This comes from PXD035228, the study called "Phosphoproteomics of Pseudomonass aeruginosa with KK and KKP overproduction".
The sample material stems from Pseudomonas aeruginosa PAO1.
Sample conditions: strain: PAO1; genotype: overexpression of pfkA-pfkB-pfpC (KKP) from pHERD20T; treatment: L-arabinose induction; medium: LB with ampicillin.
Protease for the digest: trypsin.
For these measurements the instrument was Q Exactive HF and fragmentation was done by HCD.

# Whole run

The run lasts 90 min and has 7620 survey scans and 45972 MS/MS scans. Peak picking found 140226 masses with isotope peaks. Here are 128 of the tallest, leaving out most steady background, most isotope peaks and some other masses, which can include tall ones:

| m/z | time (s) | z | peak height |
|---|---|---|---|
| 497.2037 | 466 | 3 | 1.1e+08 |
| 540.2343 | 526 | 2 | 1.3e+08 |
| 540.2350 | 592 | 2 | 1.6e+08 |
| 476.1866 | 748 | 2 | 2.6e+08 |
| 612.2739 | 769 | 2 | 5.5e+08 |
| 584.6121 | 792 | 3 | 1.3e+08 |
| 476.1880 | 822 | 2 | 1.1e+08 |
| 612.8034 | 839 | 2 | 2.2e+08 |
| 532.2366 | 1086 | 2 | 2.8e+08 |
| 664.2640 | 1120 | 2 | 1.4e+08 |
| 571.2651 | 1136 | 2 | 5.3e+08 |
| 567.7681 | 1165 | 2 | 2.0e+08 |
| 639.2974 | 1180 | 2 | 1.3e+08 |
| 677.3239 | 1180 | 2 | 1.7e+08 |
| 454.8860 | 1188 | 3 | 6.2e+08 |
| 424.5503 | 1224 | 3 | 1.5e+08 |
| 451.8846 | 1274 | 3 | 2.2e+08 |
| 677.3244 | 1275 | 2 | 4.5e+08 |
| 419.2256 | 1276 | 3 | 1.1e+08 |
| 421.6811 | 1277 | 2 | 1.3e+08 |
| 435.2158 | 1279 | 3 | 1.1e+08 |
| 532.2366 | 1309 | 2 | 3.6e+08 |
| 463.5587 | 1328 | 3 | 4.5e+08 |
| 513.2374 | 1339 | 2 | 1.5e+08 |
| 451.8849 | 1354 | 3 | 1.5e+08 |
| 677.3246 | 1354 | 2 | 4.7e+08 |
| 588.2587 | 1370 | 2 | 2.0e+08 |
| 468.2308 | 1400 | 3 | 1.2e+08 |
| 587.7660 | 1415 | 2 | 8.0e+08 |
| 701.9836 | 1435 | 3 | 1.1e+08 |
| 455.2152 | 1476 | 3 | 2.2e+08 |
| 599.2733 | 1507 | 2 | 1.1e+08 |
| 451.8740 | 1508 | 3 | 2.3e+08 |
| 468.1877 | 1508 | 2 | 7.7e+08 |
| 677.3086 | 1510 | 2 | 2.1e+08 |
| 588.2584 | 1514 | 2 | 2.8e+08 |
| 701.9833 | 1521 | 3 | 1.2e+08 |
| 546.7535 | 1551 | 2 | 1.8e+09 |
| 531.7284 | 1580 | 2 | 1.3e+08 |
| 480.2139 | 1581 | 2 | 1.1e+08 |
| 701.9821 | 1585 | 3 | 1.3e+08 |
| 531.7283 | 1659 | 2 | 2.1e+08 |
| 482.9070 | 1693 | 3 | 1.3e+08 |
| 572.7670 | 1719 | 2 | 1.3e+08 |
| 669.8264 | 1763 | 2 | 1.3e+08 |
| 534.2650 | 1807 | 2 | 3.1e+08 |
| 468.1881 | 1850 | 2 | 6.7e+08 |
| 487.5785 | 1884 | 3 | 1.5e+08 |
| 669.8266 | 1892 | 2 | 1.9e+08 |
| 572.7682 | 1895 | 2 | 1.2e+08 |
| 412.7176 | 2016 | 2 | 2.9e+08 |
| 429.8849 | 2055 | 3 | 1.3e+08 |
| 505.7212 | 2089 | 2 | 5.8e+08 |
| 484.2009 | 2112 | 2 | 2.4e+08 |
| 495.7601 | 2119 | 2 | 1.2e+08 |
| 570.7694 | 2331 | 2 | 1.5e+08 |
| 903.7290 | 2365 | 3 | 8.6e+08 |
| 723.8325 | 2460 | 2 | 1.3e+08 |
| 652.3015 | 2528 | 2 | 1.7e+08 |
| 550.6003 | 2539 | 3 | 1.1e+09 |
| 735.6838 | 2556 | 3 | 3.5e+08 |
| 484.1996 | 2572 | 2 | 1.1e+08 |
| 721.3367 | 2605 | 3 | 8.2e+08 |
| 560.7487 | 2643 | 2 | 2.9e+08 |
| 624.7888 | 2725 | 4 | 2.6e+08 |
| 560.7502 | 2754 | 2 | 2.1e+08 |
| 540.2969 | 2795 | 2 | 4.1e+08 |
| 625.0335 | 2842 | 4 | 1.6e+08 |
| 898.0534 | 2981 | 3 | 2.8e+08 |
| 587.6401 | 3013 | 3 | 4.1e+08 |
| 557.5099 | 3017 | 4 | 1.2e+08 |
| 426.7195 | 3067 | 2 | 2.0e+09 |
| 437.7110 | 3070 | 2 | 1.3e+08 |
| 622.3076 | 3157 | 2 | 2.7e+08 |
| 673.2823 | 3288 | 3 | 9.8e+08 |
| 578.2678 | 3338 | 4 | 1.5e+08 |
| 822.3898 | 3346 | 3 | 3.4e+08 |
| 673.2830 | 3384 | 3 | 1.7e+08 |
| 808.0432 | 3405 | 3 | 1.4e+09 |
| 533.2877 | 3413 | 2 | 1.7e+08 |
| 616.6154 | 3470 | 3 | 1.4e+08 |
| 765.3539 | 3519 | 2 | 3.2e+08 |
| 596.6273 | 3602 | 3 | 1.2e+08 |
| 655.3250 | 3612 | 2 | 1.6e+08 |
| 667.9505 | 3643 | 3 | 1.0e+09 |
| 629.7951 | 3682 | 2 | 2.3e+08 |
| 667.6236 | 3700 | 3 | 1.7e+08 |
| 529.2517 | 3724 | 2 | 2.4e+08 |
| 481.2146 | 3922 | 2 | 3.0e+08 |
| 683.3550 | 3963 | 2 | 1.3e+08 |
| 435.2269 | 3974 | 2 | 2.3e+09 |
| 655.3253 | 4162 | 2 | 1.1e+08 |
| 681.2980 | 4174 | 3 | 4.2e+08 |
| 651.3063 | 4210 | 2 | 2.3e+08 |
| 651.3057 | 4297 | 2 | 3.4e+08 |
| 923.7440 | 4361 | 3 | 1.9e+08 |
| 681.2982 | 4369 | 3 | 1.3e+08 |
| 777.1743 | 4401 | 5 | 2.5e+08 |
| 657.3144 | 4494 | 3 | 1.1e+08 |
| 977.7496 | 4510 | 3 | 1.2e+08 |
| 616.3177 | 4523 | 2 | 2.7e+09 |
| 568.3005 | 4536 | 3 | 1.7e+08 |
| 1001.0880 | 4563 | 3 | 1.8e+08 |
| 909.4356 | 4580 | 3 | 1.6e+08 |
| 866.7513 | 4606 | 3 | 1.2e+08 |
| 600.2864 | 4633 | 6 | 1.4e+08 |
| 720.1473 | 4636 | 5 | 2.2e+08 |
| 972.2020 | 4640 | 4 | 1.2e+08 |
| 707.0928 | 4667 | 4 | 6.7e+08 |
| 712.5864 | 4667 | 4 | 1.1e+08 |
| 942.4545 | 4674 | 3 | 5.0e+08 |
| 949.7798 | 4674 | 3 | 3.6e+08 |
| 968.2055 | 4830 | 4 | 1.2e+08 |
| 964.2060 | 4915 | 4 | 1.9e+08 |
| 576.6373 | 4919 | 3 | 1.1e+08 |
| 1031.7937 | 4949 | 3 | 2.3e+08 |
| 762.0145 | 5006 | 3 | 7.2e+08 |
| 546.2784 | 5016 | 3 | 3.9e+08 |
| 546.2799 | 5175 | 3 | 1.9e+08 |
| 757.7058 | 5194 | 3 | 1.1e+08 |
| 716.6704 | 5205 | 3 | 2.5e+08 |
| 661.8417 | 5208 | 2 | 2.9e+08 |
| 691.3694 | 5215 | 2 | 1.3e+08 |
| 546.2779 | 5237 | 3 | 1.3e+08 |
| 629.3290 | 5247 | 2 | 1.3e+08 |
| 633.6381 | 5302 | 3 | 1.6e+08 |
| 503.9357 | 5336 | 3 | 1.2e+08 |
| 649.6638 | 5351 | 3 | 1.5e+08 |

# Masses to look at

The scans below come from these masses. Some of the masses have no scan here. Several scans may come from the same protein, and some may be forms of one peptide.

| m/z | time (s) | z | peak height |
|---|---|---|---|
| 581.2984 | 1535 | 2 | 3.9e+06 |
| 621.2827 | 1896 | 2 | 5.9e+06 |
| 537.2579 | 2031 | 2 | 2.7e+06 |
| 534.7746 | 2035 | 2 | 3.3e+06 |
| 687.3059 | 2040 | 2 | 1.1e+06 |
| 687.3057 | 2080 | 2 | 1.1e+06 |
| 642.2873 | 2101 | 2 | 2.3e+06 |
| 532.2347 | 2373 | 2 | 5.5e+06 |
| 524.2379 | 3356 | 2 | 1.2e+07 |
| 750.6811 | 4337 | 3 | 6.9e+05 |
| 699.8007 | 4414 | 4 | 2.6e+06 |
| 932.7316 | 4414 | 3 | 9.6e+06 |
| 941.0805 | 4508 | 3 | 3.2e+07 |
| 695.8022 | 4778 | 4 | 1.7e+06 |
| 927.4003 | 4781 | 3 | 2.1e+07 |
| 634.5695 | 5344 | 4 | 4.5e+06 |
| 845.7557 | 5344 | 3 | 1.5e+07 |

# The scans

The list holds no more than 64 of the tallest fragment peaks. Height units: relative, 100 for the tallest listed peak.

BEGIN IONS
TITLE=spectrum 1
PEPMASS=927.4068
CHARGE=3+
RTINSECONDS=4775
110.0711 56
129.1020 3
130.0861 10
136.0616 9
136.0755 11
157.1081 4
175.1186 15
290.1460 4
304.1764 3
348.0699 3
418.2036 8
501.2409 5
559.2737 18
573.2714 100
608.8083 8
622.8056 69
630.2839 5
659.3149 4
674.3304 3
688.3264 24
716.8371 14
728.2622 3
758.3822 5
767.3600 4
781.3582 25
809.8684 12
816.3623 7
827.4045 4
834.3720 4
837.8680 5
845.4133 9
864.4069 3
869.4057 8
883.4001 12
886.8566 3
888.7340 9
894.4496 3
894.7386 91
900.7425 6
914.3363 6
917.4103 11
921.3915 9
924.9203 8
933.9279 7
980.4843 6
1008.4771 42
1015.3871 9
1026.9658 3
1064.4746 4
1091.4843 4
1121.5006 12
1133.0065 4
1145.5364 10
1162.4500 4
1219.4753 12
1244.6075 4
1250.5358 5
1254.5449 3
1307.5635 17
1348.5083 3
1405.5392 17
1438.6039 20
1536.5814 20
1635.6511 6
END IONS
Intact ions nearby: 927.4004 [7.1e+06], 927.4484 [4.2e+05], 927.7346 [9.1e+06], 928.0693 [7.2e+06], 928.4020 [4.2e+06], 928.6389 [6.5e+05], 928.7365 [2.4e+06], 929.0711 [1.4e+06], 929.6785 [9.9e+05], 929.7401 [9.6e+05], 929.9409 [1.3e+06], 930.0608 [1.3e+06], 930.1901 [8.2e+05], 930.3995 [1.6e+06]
Matches: {"RFPEEVSYHVMGEGFTWET[+79.9663]QDR": "90%"}
From: Corrinoid adenosyltransferase (cobO, Q9I472)
Matched peaks: 573.2714 b9^2+ | 894.7386 precursor-H3PO4^3+ | 622.8056 b10^2+ | 110.0711 Imm-H | 1008.4771 b8 | 781.3582 b13^2+ | 688.3264 b11^2+ | 1438.6039 y12-H3PO4 | 1536.5814 y12 | 1307.5635 y11-H3PO4 | 1405.5392 y11 | 175.1186 y1 | 716.8371 b12^2+ | 809.8684 b14^2+ | 1219.4753 y9 | 883.4001 b15^2+ | 1121.5006 y9-H3PO4 | 917.4103 y7-H3PO4 | 136.0755 Imm-Y | 1145.5364 b9 | 1015.3871 y7 | 921.3915 precursor-H2O^3+ | 845.4133 b7 | 418.2036 y3 | 924.9203 b16-H2O^2+ | 816.3623 y6-H3PO4 | 933.9279 b16^2+ | 1635.6511 y13 | 914.3363 y6 | 980.4843 a8 | 501.2409 y4-H3PO4 | 630.2839 y5-H3PO4 | 758.3822 b6 | 837.8680 y14-H3PO4^2+ | 1250.5358 y10-H3PO4 | 1091.4843 b18^2+ | 1064.4746 y8-H3PO4 | 1162.4500 y8 | 157.1081 y1-H2O | 1133.0065 b19-H3PO4^2+ | 1244.6075 b10 | 659.3149 b5 | 290.1460 y2 | 827.4045 b7-H2O | 886.8566 y14^2+ | 728.2622 y5 | 1026.9658 b17^2+ | 1254.5449 b21-H3PO4^2+ | 1348.5083 y10 | 304.1764 b2

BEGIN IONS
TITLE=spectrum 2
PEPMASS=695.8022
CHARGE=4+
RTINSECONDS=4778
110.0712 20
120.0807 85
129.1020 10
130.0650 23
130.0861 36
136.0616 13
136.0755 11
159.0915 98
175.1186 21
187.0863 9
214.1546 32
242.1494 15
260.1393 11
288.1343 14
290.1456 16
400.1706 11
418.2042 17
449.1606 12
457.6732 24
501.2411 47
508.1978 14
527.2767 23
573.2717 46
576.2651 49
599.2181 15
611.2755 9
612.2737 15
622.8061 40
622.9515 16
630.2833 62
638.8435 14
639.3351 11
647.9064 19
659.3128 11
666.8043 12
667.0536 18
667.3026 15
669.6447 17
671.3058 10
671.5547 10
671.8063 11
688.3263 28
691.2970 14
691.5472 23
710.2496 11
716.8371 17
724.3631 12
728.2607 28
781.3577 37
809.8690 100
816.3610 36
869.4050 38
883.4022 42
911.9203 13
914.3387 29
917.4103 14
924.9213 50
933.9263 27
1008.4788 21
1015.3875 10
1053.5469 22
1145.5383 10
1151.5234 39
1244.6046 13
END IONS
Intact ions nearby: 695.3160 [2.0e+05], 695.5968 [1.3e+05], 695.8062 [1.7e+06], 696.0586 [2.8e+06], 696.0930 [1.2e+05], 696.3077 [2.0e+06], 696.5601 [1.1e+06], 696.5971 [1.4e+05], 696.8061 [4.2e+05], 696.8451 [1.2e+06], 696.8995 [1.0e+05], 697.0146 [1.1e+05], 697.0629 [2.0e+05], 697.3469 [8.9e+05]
Same neutral mass as scan 1, in a different charge state and at about the same time. The peaks in common include that scan's b15^2+, b16^2+, y1, y2, y3, y5, y6 and y7.
Matches: {"RFPEEVSYHVMGEGFTWET[+79.9663]QDR": "99%"}
From: Corrinoid adenosyltransferase (cobO, Q9I472)
Matched peaks: 809.8690 b14^2+ | 159.0915 Imm-W | 120.0807 Imm-F | 630.2833 y5-H3PO4 | 924.9213 b16-H2O^2+ | 501.2411 y4-H3PO4 | 573.2717 b9^2+ | 883.4022 b15^2+ | 622.8061 b10^2+ | 781.3577 b13^2+ | 816.3610 y6-H3PO4 | 914.3387 y6 | 728.2607 y5 | 688.3263 b11^2+ | 933.9263 b16^2+ | 457.6732 y6^2+ | 691.5472 precursor-NH3^4+ | 1008.4788 b8 | 175.1186 y1 | 110.0712 Imm-H | 418.2042 y3 | 716.8371 b12^2+ | 622.9515 b16^3+ | 290.1456 y2 | 599.2181 y4 | 508.1978 y7^2+ | 288.1343 internal-TW | 917.4103 y7-H3PO4 | 691.2970 precursor-H2O^4+ | 1244.6046 b10 | 449.1606 y6-NH3^2+ | 260.1393 internal-TW-CO | 710.2496 y5-H2O | 671.8063 precursor-H3PO4^4+ 2nd isotope | 136.0755 Imm-Y | 659.3128 b5 | 1015.3875 y7 | 1145.5383 b9 | 671.5547 precursor-H3PO4^4+ isotope | 671.3058 precursor-H3PO4^4+

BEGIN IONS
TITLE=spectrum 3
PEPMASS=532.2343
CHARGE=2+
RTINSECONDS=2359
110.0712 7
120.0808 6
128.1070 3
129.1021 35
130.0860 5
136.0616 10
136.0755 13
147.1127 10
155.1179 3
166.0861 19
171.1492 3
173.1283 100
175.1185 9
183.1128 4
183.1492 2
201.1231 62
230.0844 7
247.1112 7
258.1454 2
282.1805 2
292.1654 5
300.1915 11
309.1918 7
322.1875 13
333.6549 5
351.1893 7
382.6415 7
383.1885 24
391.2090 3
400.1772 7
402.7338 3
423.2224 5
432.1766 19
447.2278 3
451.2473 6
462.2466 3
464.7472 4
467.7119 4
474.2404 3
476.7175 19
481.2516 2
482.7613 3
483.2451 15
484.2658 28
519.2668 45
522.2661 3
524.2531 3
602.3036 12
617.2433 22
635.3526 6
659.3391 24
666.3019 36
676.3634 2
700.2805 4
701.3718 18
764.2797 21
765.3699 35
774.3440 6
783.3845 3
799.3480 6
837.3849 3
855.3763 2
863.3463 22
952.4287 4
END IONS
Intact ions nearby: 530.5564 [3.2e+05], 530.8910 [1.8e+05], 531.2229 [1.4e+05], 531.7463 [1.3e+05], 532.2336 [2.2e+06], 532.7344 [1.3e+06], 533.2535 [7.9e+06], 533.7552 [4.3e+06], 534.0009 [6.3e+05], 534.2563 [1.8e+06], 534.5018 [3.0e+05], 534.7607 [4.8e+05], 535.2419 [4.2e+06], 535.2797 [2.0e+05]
Matches: {"TVVM[+15.9949]GAS[+79.9663]FR": "99%"}
From: Transaldolase (tal, Q9I047)
Matched peaks: 173.1283 a2 | 201.1231 b2 | 519.2668 y5-H3PO4 | 666.3019 y6-H3PO4 | 765.3699 y7-H3PO4 | 383.1885 y7-H3PO4^2+ | 863.3463 y7 | 617.2433 y5 | 764.2797 y6 | 432.1766 y7^2+ | 483.2451 precursor-H3PO4^2+ | 322.1875 y2 | 300.1915 b3 | 175.1185 y1 | 382.6415 y6^2+ | 400.1772 y7-CH4SO^2+ | 247.1112 internal-VM[+15.9949] | 120.0808 Imm-F | 799.3480 y7-CH4SO | 333.6549 y6-H3PO4^2+ | 700.2805 y6-CH4SO | 183.1128 b2-H2O | 462.2466 y4-H3PO4 | 391.2090 y3-H3PO4 | 447.2278 b4 | 282.1805 b3-H2O

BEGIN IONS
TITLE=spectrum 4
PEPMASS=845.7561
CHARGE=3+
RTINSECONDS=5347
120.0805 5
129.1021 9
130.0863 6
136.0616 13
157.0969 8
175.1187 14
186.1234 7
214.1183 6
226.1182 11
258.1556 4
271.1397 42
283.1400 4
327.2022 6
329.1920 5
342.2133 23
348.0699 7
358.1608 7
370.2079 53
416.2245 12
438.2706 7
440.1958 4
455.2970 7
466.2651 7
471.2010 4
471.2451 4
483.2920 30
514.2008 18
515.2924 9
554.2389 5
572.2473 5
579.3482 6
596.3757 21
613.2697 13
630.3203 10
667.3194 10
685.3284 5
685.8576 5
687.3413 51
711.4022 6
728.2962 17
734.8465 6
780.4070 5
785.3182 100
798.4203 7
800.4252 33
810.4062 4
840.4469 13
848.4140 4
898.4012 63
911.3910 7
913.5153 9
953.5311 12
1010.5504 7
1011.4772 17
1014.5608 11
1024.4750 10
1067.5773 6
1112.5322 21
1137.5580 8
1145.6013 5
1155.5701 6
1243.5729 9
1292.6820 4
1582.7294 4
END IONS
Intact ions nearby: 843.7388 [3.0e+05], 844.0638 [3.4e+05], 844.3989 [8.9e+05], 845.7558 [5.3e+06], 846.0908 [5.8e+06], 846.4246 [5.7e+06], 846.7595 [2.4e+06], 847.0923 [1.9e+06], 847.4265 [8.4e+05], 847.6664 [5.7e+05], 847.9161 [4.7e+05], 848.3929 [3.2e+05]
Matches: {"GVNVILDELGGPQMTLLGDVSAT[+79.9663]R": "95%"}
From: Probable oxidoreductase (PA2491, Q9I0Z1)
Matched peaks: 785.3182 y7 | 898.4012 y8 | 370.2079 b4 | 687.3413 y7-H3PO4 | 271.1397 b3 | 800.4252 y8-H3PO4 | 483.2920 b5 | 342.2133 a4 | 1112.5322 y10 | 596.3757 b6 | 514.2008 y4 | 728.2962 y6 | 1011.4772 y9 | 175.1187 y1 | 840.4469 b8 | 613.2697 y5 | 953.5311 b9 | 416.2245 y4-H3PO4 | 1014.5608 y10-H3PO4 | 226.1182 internal-PQ | 630.3203 y6-H3PO4 | 129.1021 a2 | 1243.5729 y11 | 913.5153 y9-H3PO4 | 515.2924 y5-H3PO4 | 157.0969 b2 | 455.2970 a5 | 186.1234 internal-VN-CO | 1010.5504 b10 | 466.2651 b5-NH3 | 358.1608 internal-LDE | 711.4022 b7 | 579.3482 b6-NH3 | 327.2022 internal-NVI | 214.1183 internal-VN | 734.8465 y13^2+ | 1067.5773 b11 | 685.8576 y13-H3PO4^2+ | 329.1920 y3-H3PO4 | 1145.6013 y11-H3PO4 | 1582.7294 y15 | 471.2451 internal-ILDE | 258.1556 y2-H3PO4 | 1292.6820 b13 | 848.4140 y16^2+ | 283.1400 internal-GPQ

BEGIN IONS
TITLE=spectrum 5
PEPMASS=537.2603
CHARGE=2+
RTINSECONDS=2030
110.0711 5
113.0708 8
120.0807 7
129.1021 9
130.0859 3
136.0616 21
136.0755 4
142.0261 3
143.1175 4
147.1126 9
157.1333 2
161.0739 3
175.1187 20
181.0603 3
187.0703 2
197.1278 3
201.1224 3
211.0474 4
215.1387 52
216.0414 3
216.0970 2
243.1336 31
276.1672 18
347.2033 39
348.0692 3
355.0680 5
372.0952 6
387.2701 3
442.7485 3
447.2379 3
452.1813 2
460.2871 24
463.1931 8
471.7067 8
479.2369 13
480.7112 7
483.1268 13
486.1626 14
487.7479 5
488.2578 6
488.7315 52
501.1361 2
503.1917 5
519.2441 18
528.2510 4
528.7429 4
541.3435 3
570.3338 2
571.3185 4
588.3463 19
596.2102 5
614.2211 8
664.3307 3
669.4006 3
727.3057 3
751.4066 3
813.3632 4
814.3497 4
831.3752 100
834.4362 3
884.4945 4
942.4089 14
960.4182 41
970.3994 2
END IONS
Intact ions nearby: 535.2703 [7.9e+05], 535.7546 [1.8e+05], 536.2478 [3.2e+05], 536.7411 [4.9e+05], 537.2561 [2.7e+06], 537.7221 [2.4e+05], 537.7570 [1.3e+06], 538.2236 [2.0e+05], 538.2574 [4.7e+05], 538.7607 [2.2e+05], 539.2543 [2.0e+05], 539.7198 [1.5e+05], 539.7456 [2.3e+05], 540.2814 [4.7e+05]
Matches: {"LEY[+79.9663]QLATR": "90%"}
From: Transaldolase (tal, Q9I047)
Matched peaks: 831.3752 y6 | 215.1387 a2 | 960.4182 y7 | 347.2033 y3 | 243.1336 b2 | 460.2871 y4 | 175.1187 y1 | 588.3463 y5 | 276.1672 y2 | 942.4089 y7-H2O | 486.1626 b3 | 483.1268 internal-EY[+79.9663]Q-H2O | 614.2211 b4 | 471.7067 y7-H2O^2+ | 480.7112 y7^2+ | 372.0952 internal-Y[+79.9663]Q | 596.2102 b4-H2O | 528.2510 precursor-H2O^2+ | 528.7429 precursor-NH3^2+ | 813.3632 y6-H2O | 571.3185 y5-NH3 | 136.0755 Imm-Y | 814.3497 y6-NH3 | 216.0414 Imm-Y(ph) | 727.3057 b5 | 501.1361 internal-EY[+79.9663]Q | 570.3338 y5-H2O

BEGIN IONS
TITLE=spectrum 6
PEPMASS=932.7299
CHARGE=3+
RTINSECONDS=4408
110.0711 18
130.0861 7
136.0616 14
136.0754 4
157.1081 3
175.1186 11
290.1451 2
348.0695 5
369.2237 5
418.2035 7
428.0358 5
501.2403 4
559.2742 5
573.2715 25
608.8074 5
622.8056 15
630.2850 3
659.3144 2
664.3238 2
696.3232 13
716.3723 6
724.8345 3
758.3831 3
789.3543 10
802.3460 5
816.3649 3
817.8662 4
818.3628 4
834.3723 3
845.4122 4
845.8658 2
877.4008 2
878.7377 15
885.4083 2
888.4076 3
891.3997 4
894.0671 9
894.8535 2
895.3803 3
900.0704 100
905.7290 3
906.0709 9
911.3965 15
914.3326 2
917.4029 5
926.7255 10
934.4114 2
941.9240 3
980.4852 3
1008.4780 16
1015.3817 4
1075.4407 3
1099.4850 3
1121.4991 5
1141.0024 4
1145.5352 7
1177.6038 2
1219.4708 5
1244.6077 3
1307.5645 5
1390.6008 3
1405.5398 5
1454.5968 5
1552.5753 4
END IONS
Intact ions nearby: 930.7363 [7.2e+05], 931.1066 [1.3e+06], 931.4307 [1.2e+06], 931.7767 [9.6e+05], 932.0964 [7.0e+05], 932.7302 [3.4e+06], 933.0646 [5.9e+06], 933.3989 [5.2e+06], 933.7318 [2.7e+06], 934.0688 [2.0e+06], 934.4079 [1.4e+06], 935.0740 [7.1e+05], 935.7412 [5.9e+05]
Relative to scan 1, the neutral mass is about 15.97 Da heavier. Recurring here: that scan's b10^2+, y1, y2, y3, y6, y7, y9 and y11. Shifted by that mass, divided by the ion's charge: scan 1's b11^2+ to 696.3232, b12^2+ to 724.8345, b13^2+ to 789.3543, b14^2+ to 817.8662, b15^2+ to 891.3997.
Matches: {"RFPEEVSYHVM[+15.9949]GEGFTWET[+79.9663]QDR": "99%"}
From: Corrinoid adenosyltransferase (cobO, Q9I472)
Matched peaks: 900.0704 precursor-H3PO4^3+ | 573.2715 b9^2+ | 110.0711 Imm-H | 1008.4780 b8 | 622.8056 b10^2+ | 911.3965 precursor-CH4SO^3+ | 696.3232 b11^2+ | 175.1186 y1 | 789.3543 b13^2+ | 926.7255 precursor-H2O^3+ | 418.2035 y3 | 1145.5352 b9 | 1307.5645 y11-H3PO4 | 1219.4708 y9 | 1405.5398 y11 | 1454.5968 y12-H3PO4 | 1121.4991 y9-H3PO4 | 917.4029 y7-H3PO4 | 136.0754 Imm-Y | 891.3997 b15^2+ | 818.3628 b14^2+ isotope | 1552.5753 y12 | 845.4122 b7 | 1141.0024 b19-H3PO4^2+ | 501.2403 y4-H3PO4 | 1015.3817 y7 | 817.8662 b14^2+ | 1099.4850 b18^2+ | 724.8345 b12^2+ | 816.3649 y6-H3PO4 | 157.1081 y1-H2O | 941.9240 b16^2+ | 758.3831 b6 | 1244.6077 b10 | 980.4852 a8 | 630.2850 y5-H3PO4 | 894.8535 y14^2+ | 845.8658 y14-H3PO4^2+ | 914.3326 y6 | 659.3144 b5 | 290.1451 y2

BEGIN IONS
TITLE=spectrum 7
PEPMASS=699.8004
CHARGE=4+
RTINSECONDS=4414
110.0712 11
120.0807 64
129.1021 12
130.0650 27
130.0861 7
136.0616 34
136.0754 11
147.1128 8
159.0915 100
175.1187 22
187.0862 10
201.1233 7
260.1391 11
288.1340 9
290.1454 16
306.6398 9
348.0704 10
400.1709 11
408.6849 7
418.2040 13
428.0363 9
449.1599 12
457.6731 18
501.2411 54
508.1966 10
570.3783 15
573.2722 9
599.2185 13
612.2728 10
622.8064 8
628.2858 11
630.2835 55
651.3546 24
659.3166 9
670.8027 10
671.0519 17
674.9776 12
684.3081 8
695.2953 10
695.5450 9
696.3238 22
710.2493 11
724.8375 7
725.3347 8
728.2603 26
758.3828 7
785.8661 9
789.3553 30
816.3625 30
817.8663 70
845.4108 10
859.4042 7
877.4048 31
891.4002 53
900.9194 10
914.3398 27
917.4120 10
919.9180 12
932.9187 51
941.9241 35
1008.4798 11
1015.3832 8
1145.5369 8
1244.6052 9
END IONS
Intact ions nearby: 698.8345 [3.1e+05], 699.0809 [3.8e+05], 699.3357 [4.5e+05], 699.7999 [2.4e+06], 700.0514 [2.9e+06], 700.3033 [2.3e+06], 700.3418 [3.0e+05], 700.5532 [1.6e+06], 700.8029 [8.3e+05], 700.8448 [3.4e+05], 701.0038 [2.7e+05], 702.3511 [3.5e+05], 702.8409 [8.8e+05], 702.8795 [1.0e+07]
Same neutral mass as scan 6, in a different charge state and at about the same time. The peaks in common include that scan's b14^2+, b15^2+, b16^2+, y1, y2, y3, y6 and y7.
Matches: {"RFPEEVSYHVM[+15.9949]GEGFTWET[+79.9663]QDR": "99%"}
From: Corrinoid adenosyltransferase (cobO, Q9I472)
Matched peaks: 159.0915 Imm-W | 817.8663 b14^2+ | 120.0807 Imm-F | 630.2835 y5-H3PO4 | 501.2411 y4-H3PO4 | 891.4002 b15^2+ | 932.9187 b16-H2O^2+ | 941.9241 b16^2+ | 816.3625 y6-H3PO4 | 789.3553 b13^2+ | 914.3398 y6 | 728.2603 y5 | 696.3238 b11^2+ | 175.1187 y1 | 457.6731 y6^2+ | 290.1454 y2 | 418.2040 y3 | 599.2185 y4 | 449.1599 y6-NH3^2+ | 628.2858 b16^3+ | 260.1391 internal-TW-CO | 1008.4798 b8 | 710.2493 y5-H2O | 110.0712 Imm-H | 136.0754 Imm-Y | 508.1966 y7^2+ | 917.4120 y7-H3PO4 | 845.4108 b7 | 695.2953 precursor-H2O^4+ | 1244.6052 b10 | 659.3166 b5 | 288.1340 internal-TW | 695.5450 precursor-NH3^4+ | 573.2722 b9^2+ | 622.8064 b10^2+ | 1145.5369 b9 | 725.3347 b12^2+ isotope | 1015.3832 y7 | 758.3828 b6 | 724.8375 b12^2+ | 408.6849 y6-H3PO4^2+

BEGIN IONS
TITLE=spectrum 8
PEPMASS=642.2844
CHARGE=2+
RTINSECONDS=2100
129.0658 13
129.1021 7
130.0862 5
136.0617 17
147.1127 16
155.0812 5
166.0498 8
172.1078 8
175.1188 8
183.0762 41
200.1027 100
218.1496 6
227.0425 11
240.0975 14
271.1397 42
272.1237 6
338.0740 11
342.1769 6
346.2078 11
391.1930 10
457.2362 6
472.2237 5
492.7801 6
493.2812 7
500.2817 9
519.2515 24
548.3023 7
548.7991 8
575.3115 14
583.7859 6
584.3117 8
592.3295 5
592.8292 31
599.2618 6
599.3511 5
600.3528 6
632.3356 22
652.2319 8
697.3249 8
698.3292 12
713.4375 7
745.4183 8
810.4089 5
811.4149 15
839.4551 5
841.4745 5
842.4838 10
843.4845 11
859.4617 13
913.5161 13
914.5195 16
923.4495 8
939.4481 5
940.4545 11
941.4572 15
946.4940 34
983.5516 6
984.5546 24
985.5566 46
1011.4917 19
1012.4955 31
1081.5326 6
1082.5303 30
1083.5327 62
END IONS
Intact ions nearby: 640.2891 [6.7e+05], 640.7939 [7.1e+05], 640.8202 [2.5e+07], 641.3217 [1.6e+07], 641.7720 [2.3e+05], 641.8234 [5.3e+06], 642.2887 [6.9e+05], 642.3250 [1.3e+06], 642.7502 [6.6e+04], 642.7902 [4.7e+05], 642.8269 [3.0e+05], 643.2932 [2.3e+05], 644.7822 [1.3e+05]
Matches: {"[+42.0106]-S[+79.9663]QSNLIQTDR": "99%"}
From: NADH-quinone oxidoreductase subunit E (nuoE, Q9I0J8)
Matched peaks: 946.4940 y8 | 519.2515 y4 | 632.3356 y5 | 240.0975 b2-H3PO4 | 859.4617 y7 | 338.0740 b2 | 391.1930 y3 | 175.1188 y1 | 652.2319 b5 | 745.4183 y6

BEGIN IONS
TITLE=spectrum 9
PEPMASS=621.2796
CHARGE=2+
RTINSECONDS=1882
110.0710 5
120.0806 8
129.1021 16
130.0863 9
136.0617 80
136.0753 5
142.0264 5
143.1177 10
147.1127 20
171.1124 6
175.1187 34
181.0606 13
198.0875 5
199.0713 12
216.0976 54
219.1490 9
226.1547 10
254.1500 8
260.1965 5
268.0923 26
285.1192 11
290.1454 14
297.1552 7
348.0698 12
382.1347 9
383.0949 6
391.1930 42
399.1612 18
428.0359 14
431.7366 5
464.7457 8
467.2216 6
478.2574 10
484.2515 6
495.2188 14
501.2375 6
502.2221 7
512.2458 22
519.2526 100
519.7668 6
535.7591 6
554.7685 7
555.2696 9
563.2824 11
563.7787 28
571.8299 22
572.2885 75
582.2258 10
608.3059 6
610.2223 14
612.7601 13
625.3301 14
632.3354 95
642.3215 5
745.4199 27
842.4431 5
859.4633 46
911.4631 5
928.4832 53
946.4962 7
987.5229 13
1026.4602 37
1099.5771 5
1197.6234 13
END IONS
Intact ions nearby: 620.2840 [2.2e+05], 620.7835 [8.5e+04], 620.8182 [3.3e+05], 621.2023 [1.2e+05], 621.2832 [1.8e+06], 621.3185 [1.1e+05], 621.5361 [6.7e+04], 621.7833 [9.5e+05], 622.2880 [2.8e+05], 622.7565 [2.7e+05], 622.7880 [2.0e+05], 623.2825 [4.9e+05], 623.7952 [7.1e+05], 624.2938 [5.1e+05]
Compared with scan 8, this peptide measures about 42.01 Da lighter. Recurring here: that scan's y1, y3, y4, y5, y6 and y7. Shifted by that mass: scan 8's b5 to 610.2223.
Matches: {"SQS[+79.9663]NLIQTDR": "99%"}
From: NADH-quinone oxidoreductase subunit E (nuoE, Q9I0J8)
Matched peaks: 519.2526 y4 | 632.3354 y5 | 572.2885 precursor-H3PO4^2+ | 216.0976 b2 | 928.4832 y8-H3PO4 | 859.4633 y7 | 391.1930 y3 | 1026.4602 y8 | 175.1187 y1 | 745.4199 y6 | 512.2458 b5-H3PO4 | 399.1612 b4-H3PO4 | 610.2223 b5 | 625.3301 b6-H3PO4 | 290.1454 y2 | 612.7601 precursor-NH3^2+ | 199.0713 b2-NH3 | 285.1192 b3-H3PO4 | 582.2258 a5 | 464.7457 y8-H3PO4^2+ | 502.2221 y4-NH3 | 501.2375 y4-H2O | 383.0949 b3 | 842.4431 y7-NH3 | 198.0875 b2-H2O

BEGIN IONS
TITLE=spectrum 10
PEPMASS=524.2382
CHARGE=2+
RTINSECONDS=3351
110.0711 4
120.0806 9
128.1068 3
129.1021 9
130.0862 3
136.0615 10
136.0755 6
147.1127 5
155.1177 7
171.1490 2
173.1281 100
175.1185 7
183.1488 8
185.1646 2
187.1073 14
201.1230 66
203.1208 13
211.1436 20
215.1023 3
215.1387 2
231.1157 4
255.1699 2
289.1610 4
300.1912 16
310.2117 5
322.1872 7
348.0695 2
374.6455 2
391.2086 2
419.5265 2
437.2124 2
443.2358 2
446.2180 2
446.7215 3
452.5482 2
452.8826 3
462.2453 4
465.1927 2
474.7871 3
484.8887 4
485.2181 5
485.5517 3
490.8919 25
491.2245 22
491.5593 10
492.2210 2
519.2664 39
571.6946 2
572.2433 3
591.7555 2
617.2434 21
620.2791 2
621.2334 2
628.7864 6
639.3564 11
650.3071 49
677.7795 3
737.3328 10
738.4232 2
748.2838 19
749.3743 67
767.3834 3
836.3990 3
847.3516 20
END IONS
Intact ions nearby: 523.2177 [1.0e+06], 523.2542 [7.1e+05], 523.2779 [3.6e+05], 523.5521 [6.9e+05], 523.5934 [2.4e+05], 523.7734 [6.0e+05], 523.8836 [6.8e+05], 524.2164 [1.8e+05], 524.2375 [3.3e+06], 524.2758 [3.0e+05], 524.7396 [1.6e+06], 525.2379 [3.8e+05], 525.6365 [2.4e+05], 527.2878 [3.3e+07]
Against scan 3, this peptide measures about 15.99 Da lighter. The peaks in common include scan 3's b2, b3, y1, y2 and y5. Shifted by that mass, divided by the ion's charge: that scan's y6 to 748.2838, y6^2+ to 374.6455, y7 to 847.3516.
Matches: {"TVVMGAS[+79.9663]FR": "99%"}
From: Transaldolase (tal, Q9I047)
Matched peaks: 173.1281 a2 | 749.3743 y7-H3PO4 | 201.1230 b2 | 650.3071 y6-H3PO4 | 519.2664 y5-H3PO4 | 617.2434 y5 | 847.3516 y7 | 748.2838 y6 | 300.1912 b3 | 203.1208 internal-VM-CO | 120.0806 Imm-F | 322.1872 y2 | 175.1185 y1 | 462.2453 y4-H3PO4 | 231.1157 internal-VM | 391.2086 y3-H3PO4 | 374.6455 y6^2+

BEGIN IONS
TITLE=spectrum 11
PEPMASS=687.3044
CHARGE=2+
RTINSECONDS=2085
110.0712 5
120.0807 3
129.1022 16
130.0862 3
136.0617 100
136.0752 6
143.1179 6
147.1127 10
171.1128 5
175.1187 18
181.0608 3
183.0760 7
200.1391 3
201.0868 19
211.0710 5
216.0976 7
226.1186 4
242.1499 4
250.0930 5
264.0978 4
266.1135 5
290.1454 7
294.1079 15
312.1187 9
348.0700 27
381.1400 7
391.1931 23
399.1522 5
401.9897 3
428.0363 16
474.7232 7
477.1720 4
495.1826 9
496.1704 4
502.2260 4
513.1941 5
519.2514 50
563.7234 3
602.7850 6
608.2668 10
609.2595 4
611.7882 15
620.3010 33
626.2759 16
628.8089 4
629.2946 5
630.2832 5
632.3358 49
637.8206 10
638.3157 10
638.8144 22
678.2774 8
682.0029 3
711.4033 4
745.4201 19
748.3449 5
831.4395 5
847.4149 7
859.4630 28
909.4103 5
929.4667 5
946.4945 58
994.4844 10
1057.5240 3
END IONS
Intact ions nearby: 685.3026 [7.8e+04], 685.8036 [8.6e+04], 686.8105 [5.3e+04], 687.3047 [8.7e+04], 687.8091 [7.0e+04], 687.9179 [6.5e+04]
Matches: {"MS[+79.9663]QSNLIQTDR via the M+1 peak": "99%"}
From: NADH-quinone oxidoreductase subunit E (nuoE, Q9I0J8)
Matched peaks: 946.4945 y8 | 519.2514 y4 | 632.3358 y5 | 859.4630 y7 | 391.1931 y3 | 745.4201 y6 | 175.1187 y1 | 290.1454 y2 | 929.4667 y8-NH3 | 502.2260 y4-NH3 | 1057.5240 y9-NH3

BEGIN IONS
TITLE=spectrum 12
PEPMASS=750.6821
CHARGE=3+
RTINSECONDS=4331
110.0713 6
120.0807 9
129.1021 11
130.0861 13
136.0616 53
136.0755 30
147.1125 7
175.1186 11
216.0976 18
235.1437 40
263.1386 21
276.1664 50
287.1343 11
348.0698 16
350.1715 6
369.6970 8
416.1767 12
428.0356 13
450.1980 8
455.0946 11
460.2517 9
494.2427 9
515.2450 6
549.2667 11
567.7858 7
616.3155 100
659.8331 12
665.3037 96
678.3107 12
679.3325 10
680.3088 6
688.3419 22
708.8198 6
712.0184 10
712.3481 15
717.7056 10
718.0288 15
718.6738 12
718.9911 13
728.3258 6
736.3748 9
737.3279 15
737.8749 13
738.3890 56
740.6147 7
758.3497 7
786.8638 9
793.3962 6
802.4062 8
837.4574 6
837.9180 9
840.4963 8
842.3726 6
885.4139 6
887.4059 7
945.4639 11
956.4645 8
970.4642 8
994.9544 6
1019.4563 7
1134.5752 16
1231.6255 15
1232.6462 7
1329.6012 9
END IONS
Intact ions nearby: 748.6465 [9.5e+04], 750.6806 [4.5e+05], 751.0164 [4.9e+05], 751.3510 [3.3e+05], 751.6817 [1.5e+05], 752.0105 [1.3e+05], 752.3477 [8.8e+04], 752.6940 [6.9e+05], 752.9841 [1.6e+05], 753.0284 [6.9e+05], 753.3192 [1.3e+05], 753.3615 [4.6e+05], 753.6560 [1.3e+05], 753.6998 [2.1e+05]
Matches: {"VYSQAEVGSPPMS[+79.9663]VPHLDTR": "99%"}
From: Probable malate:quinone oxidoreductase 2 (mqo2, Q9HVF1)
Matched peaks: 616.3155 y11-H3PO4^2+ | 665.3037 y11^2+ | 738.3890 y6 | 276.1664 y2 | 235.1437 a2 | 136.0755 Imm-Y | 688.3419 y13-H3PO4^2+ | 263.1386 b2 | 216.0976 internal-SQ | 1134.5752 y10-H3PO4 | 1231.6255 y11-H3PO4 | 737.3279 y13^2+ | 737.8749 y14-H3PO4^2+ | 416.1767 internal-SQAE | 659.8331 y12-H3PO4^2+ | 678.3107 b6 | 549.2667 b5 | 175.1186 y1 | 287.1343 internal-SQA | 945.4639 y18-H3PO4^2+ | 1329.6012 y11 | 837.9180 y16-H3PO4^2+ | 786.8638 y14^2+ | 369.6970 y6^2+ | 450.1980 internal-YSQA | 567.7858 y10-H3PO4^2+ | 842.3726 y15-H2O^2+ | 110.0713 Imm-H | 837.4574 y7 | 708.8198 y12^2+ | 728.3258 y13-H2O^2+ | 350.1715 b3

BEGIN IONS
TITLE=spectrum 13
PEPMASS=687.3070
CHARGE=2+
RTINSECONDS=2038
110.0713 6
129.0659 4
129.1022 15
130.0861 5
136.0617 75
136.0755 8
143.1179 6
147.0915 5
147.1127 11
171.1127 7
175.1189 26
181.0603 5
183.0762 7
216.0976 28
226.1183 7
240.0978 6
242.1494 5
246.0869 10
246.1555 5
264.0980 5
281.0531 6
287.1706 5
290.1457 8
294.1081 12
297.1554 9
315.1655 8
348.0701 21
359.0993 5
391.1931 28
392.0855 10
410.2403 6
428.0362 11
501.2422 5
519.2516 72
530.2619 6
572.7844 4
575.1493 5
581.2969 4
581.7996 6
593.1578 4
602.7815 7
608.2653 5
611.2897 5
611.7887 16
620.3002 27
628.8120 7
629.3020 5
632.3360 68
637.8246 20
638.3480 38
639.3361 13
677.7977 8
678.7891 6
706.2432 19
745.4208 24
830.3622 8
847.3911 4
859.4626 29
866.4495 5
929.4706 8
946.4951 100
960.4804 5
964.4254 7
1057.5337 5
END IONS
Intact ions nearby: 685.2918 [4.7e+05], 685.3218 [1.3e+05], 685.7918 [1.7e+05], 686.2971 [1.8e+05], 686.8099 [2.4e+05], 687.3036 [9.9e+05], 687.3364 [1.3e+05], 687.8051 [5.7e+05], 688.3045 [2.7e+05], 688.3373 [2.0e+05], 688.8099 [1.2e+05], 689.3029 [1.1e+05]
Matches: {"MS[+79.9663]QSNLIQTDR via the M+1 peak": "98%"}
From: NADH-quinone oxidoreductase subunit E (nuoE, Q9I0J8)
Matched peaks: 946.4951 y8 | 519.2516 y4 | 632.3360 y5 | 859.4626 y7 | 391.1931 y3 | 216.0976 internal-QS | 175.1189 y1 | 745.4208 y6 | 297.1554 internal-SNL-H2O | 929.4706 y8-NH3 | 290.1457 y2 | 315.1655 internal-SNL | 677.7977 precursor-H2O^2+ | 1057.5337 y9-NH3 | 501.2422 y4-H2O | 242.1494 internal-IQ

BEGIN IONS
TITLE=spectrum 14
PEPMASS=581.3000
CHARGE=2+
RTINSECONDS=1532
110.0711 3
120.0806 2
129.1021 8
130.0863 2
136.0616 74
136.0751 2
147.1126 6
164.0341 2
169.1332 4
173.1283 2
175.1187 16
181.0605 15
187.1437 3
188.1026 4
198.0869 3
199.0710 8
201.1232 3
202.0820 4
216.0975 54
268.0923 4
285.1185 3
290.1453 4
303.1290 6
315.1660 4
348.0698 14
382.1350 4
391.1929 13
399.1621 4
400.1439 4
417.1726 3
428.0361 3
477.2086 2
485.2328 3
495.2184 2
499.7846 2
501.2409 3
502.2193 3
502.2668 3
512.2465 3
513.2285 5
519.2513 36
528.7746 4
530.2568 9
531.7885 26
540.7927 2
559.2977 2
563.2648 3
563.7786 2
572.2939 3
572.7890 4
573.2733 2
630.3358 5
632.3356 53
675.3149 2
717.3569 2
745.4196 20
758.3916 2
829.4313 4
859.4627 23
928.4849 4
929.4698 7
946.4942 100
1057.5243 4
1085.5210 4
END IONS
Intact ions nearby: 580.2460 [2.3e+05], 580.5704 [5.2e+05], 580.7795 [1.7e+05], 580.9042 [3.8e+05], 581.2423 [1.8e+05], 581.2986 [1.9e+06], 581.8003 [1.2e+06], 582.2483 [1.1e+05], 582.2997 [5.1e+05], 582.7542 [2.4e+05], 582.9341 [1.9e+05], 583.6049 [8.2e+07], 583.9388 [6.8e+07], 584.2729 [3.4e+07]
Against scan 9, this peptide measures about 79.96 Da lighter. Recurring here: that scan's b2, y1, y2, y3, y4, y5, y6 and y7. Shifted by that mass: that scan's b3 to 303.1290, b5 to 530.2568, y8 to 946.4942.
Matches: {"SQSNLIQTDR": "99%"}
From: NADH-quinone oxidoreductase subunit E (nuoE, Q9I0J8)
Matched peaks: 946.4942 y8 | 216.0975 b2 | 632.3356 y5 | 519.2513 y4 | 859.4627 y7 | 745.4196 y6 | 175.1187 y1 | 391.1929 y3 | 530.2568 b5 | 199.0710 b2-NH3 | 929.4698 y8-NH3 | 303.1290 b3 | 513.2285 b5-NH3 | 202.0820 internal-SN | 400.1439 b4-NH3 | 188.1026 a2 | 528.7746 y9-H2O^2+ | 928.4849 y8-H2O | 399.1621 b4-H2O | 290.1453 y2 | 315.1660 internal-SNL | 1057.5243 y9-NH3 | 198.0869 b2-H2O | 572.2939 precursor-H2O^2+ | 417.1726 b4 | 512.2465 b5-H2O | 501.2409 y4-H2O | 285.1185 b3-H2O

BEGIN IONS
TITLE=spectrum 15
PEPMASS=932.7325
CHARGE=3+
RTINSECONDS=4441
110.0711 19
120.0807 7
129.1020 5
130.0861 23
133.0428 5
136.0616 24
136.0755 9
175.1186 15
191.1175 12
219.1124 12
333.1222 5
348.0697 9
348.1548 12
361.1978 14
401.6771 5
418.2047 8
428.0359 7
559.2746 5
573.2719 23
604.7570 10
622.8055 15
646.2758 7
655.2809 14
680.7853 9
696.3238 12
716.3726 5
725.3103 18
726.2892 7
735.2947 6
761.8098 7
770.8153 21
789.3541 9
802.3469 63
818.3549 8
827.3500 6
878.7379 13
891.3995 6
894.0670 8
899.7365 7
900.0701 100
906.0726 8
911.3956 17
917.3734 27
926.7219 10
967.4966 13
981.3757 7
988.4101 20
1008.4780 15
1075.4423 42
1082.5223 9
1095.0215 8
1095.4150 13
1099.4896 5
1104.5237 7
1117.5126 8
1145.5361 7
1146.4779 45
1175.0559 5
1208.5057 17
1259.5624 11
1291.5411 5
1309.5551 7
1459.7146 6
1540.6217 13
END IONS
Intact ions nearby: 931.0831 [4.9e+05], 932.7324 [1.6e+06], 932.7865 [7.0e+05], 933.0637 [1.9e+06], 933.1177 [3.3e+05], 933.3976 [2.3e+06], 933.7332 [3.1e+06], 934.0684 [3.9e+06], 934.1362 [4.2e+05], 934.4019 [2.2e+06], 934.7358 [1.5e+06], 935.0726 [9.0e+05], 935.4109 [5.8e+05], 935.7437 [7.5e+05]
Same neutral mass as scan 7, at another charge and at about the same time. Shared peaks include scan 7's b9, b9^2+, b10^2+, b11^2+, b13^2+, b15^2+, y1 and y3.
Matches: {"RFPEEVSYHVM[+15.9949]GEGFTWET[+79.9663]QDR": "70%", "RFPEEVSYHVM[+15.9949]GEGFT[+79.9663]WETQDR": "20%"}
From: Corrinoid adenosyltransferase (cobO, Q9I472)
Matched peaks, taking the likeliest candidate: 900.0701 precursor-H3PO4^3+ | 573.2719 b9^2+ | 110.0711 Imm-H | 911.3956 precursor-CH4SO^3+ | 175.1186 y1 | 1008.4780 b8 | 622.8055 b10^2+ | 696.3238 b11^2+ | 926.7219 precursor-H2O^3+ | 789.3541 b13^2+ | 136.0755 Imm-Y | 418.2047 y3 | 120.0807 Imm-F | 1145.5361 b9 | 891.3995 b15^2+ | 1099.4896 b18^2+

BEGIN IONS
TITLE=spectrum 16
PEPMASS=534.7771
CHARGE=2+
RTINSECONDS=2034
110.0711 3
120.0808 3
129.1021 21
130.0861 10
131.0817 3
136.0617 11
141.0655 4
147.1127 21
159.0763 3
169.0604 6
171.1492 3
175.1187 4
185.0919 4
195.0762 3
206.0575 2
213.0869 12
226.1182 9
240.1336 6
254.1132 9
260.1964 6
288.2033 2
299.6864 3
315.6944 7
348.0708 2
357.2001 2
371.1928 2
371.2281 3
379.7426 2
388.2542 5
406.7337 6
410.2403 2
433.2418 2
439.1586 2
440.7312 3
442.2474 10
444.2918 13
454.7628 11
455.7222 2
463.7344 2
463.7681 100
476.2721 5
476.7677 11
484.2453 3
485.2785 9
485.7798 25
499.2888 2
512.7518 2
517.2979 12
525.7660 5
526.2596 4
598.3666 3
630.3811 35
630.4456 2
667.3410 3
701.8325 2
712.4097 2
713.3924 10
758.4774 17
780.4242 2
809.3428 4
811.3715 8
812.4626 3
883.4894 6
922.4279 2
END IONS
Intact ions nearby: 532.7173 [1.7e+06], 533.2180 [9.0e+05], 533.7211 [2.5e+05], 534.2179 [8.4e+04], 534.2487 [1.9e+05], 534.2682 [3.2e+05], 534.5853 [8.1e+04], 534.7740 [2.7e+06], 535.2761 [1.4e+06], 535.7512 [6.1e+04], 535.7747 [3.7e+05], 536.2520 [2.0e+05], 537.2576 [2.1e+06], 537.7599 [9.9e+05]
Matches: {"[+42.0106]-T[+79.9663]SKLEQLK": "40%", "[+42.0106]-TS[+79.9663]KLEQLK": "30%"}
From: Transaldolase (tal, Q9I047), if the peptide is right
Matched peaks, taking the likeliest candidate: 630.3811 y5 | 485.7798 precursor-H3PO4^2+ | 147.1127 y1 | 129.1021 y1-H2O | 758.4774 y6 | 517.2979 y4 | 213.0869 b2-H3PO4 | 130.0861 y1-NH3 | 315.6944 y5^2+ | 260.1964 y2 | 388.2542 y3 | 525.7660 precursor-H2O^2+ | 526.2596 precursor-NH3^2+ | 809.3428 b6 | 371.2281 y3-NH3 | 379.7426 y6^2+ | 499.2888 y4-H2O | 922.4279 b7 | 439.1586 b3 | 371.1928 internal-LEQ

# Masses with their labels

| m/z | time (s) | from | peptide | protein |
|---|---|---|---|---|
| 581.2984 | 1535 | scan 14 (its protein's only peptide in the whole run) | SQSNLIQTDR | nuoE (rests on one peptide) |
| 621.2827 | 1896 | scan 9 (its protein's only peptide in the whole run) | SQS[+79.9663]NLIQTDR | nuoE (rests on one peptide) |
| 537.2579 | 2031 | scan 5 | LEY[+79.9663]QLATR | tal |
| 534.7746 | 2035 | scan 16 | [+42.0106]-T[+79.9663]SKLEQLK (only a guess) | tal, if the peptide is right |
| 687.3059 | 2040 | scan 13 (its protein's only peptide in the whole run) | MS[+79.9663]QSNLIQTDR via the M+1 peak | nuoE (rests on one peptide) |
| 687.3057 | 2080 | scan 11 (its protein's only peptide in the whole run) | MS[+79.9663]QSNLIQTDR via the M+1 peak | nuoE (rests on one peptide) |
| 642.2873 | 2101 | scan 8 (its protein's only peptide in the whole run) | [+42.0106]-S[+79.9663]QSNLIQTDR | nuoE (rests on one peptide) |
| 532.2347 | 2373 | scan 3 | TVVM[+15.9949]GAS[+79.9663]FR | tal |
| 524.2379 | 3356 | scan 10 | TVVMGAS[+79.9663]FR | tal |
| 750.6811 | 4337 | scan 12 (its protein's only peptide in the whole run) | VYSQAEVGSPPMS[+79.9663]VPHLDTR | mqo2 (rests on one peptide) |
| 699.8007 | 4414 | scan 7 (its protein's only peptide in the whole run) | RFPEEVSYHVM[+15.9949]GEGFTWET[+79.9663]QDR | cobO (rests on one peptide) |
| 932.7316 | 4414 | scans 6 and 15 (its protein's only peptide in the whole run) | RFPEEVSYHVM[+15.9949]GEGFTWET[+79.9663]QDR | cobO (rests on one peptide) |
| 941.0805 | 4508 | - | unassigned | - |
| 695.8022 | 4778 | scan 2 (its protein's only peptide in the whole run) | RFPEEVSYHVMGEGFTWET[+79.9663]QDR | cobO (rests on one peptide) |
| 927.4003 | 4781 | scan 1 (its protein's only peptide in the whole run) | RFPEEVSYHVMGEGFTWET[+79.9663]QDR | cobO (rests on one peptide) |
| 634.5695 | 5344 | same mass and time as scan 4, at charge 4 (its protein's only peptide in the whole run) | GVNVILDELGGPQMTLLGDVSAT[+79.9663]R | Probable oxidoreductase (Q9I0Z1) (rests on one peptide) |
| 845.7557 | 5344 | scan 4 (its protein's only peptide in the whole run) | GVNVILDELGGPQMTLLGDVSAT[+79.9663]R | Probable oxidoreductase (Q9I0Z1) (rests on one peptide) |

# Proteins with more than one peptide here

- Scans 3, 5 and 10: 2 peptides of Transaldolase (tal, Q9I047). These scans cover residues 212-220 and 299-306 of its 307 residues. Scan 16 may belong here too.
- Scans 8, 9, 11, 13 and 14: 2 peptides of NADH-quinone oxidoreductase subunit E (nuoE, Q9I0J8). These scans cover residues 1-11 of its 166 residues.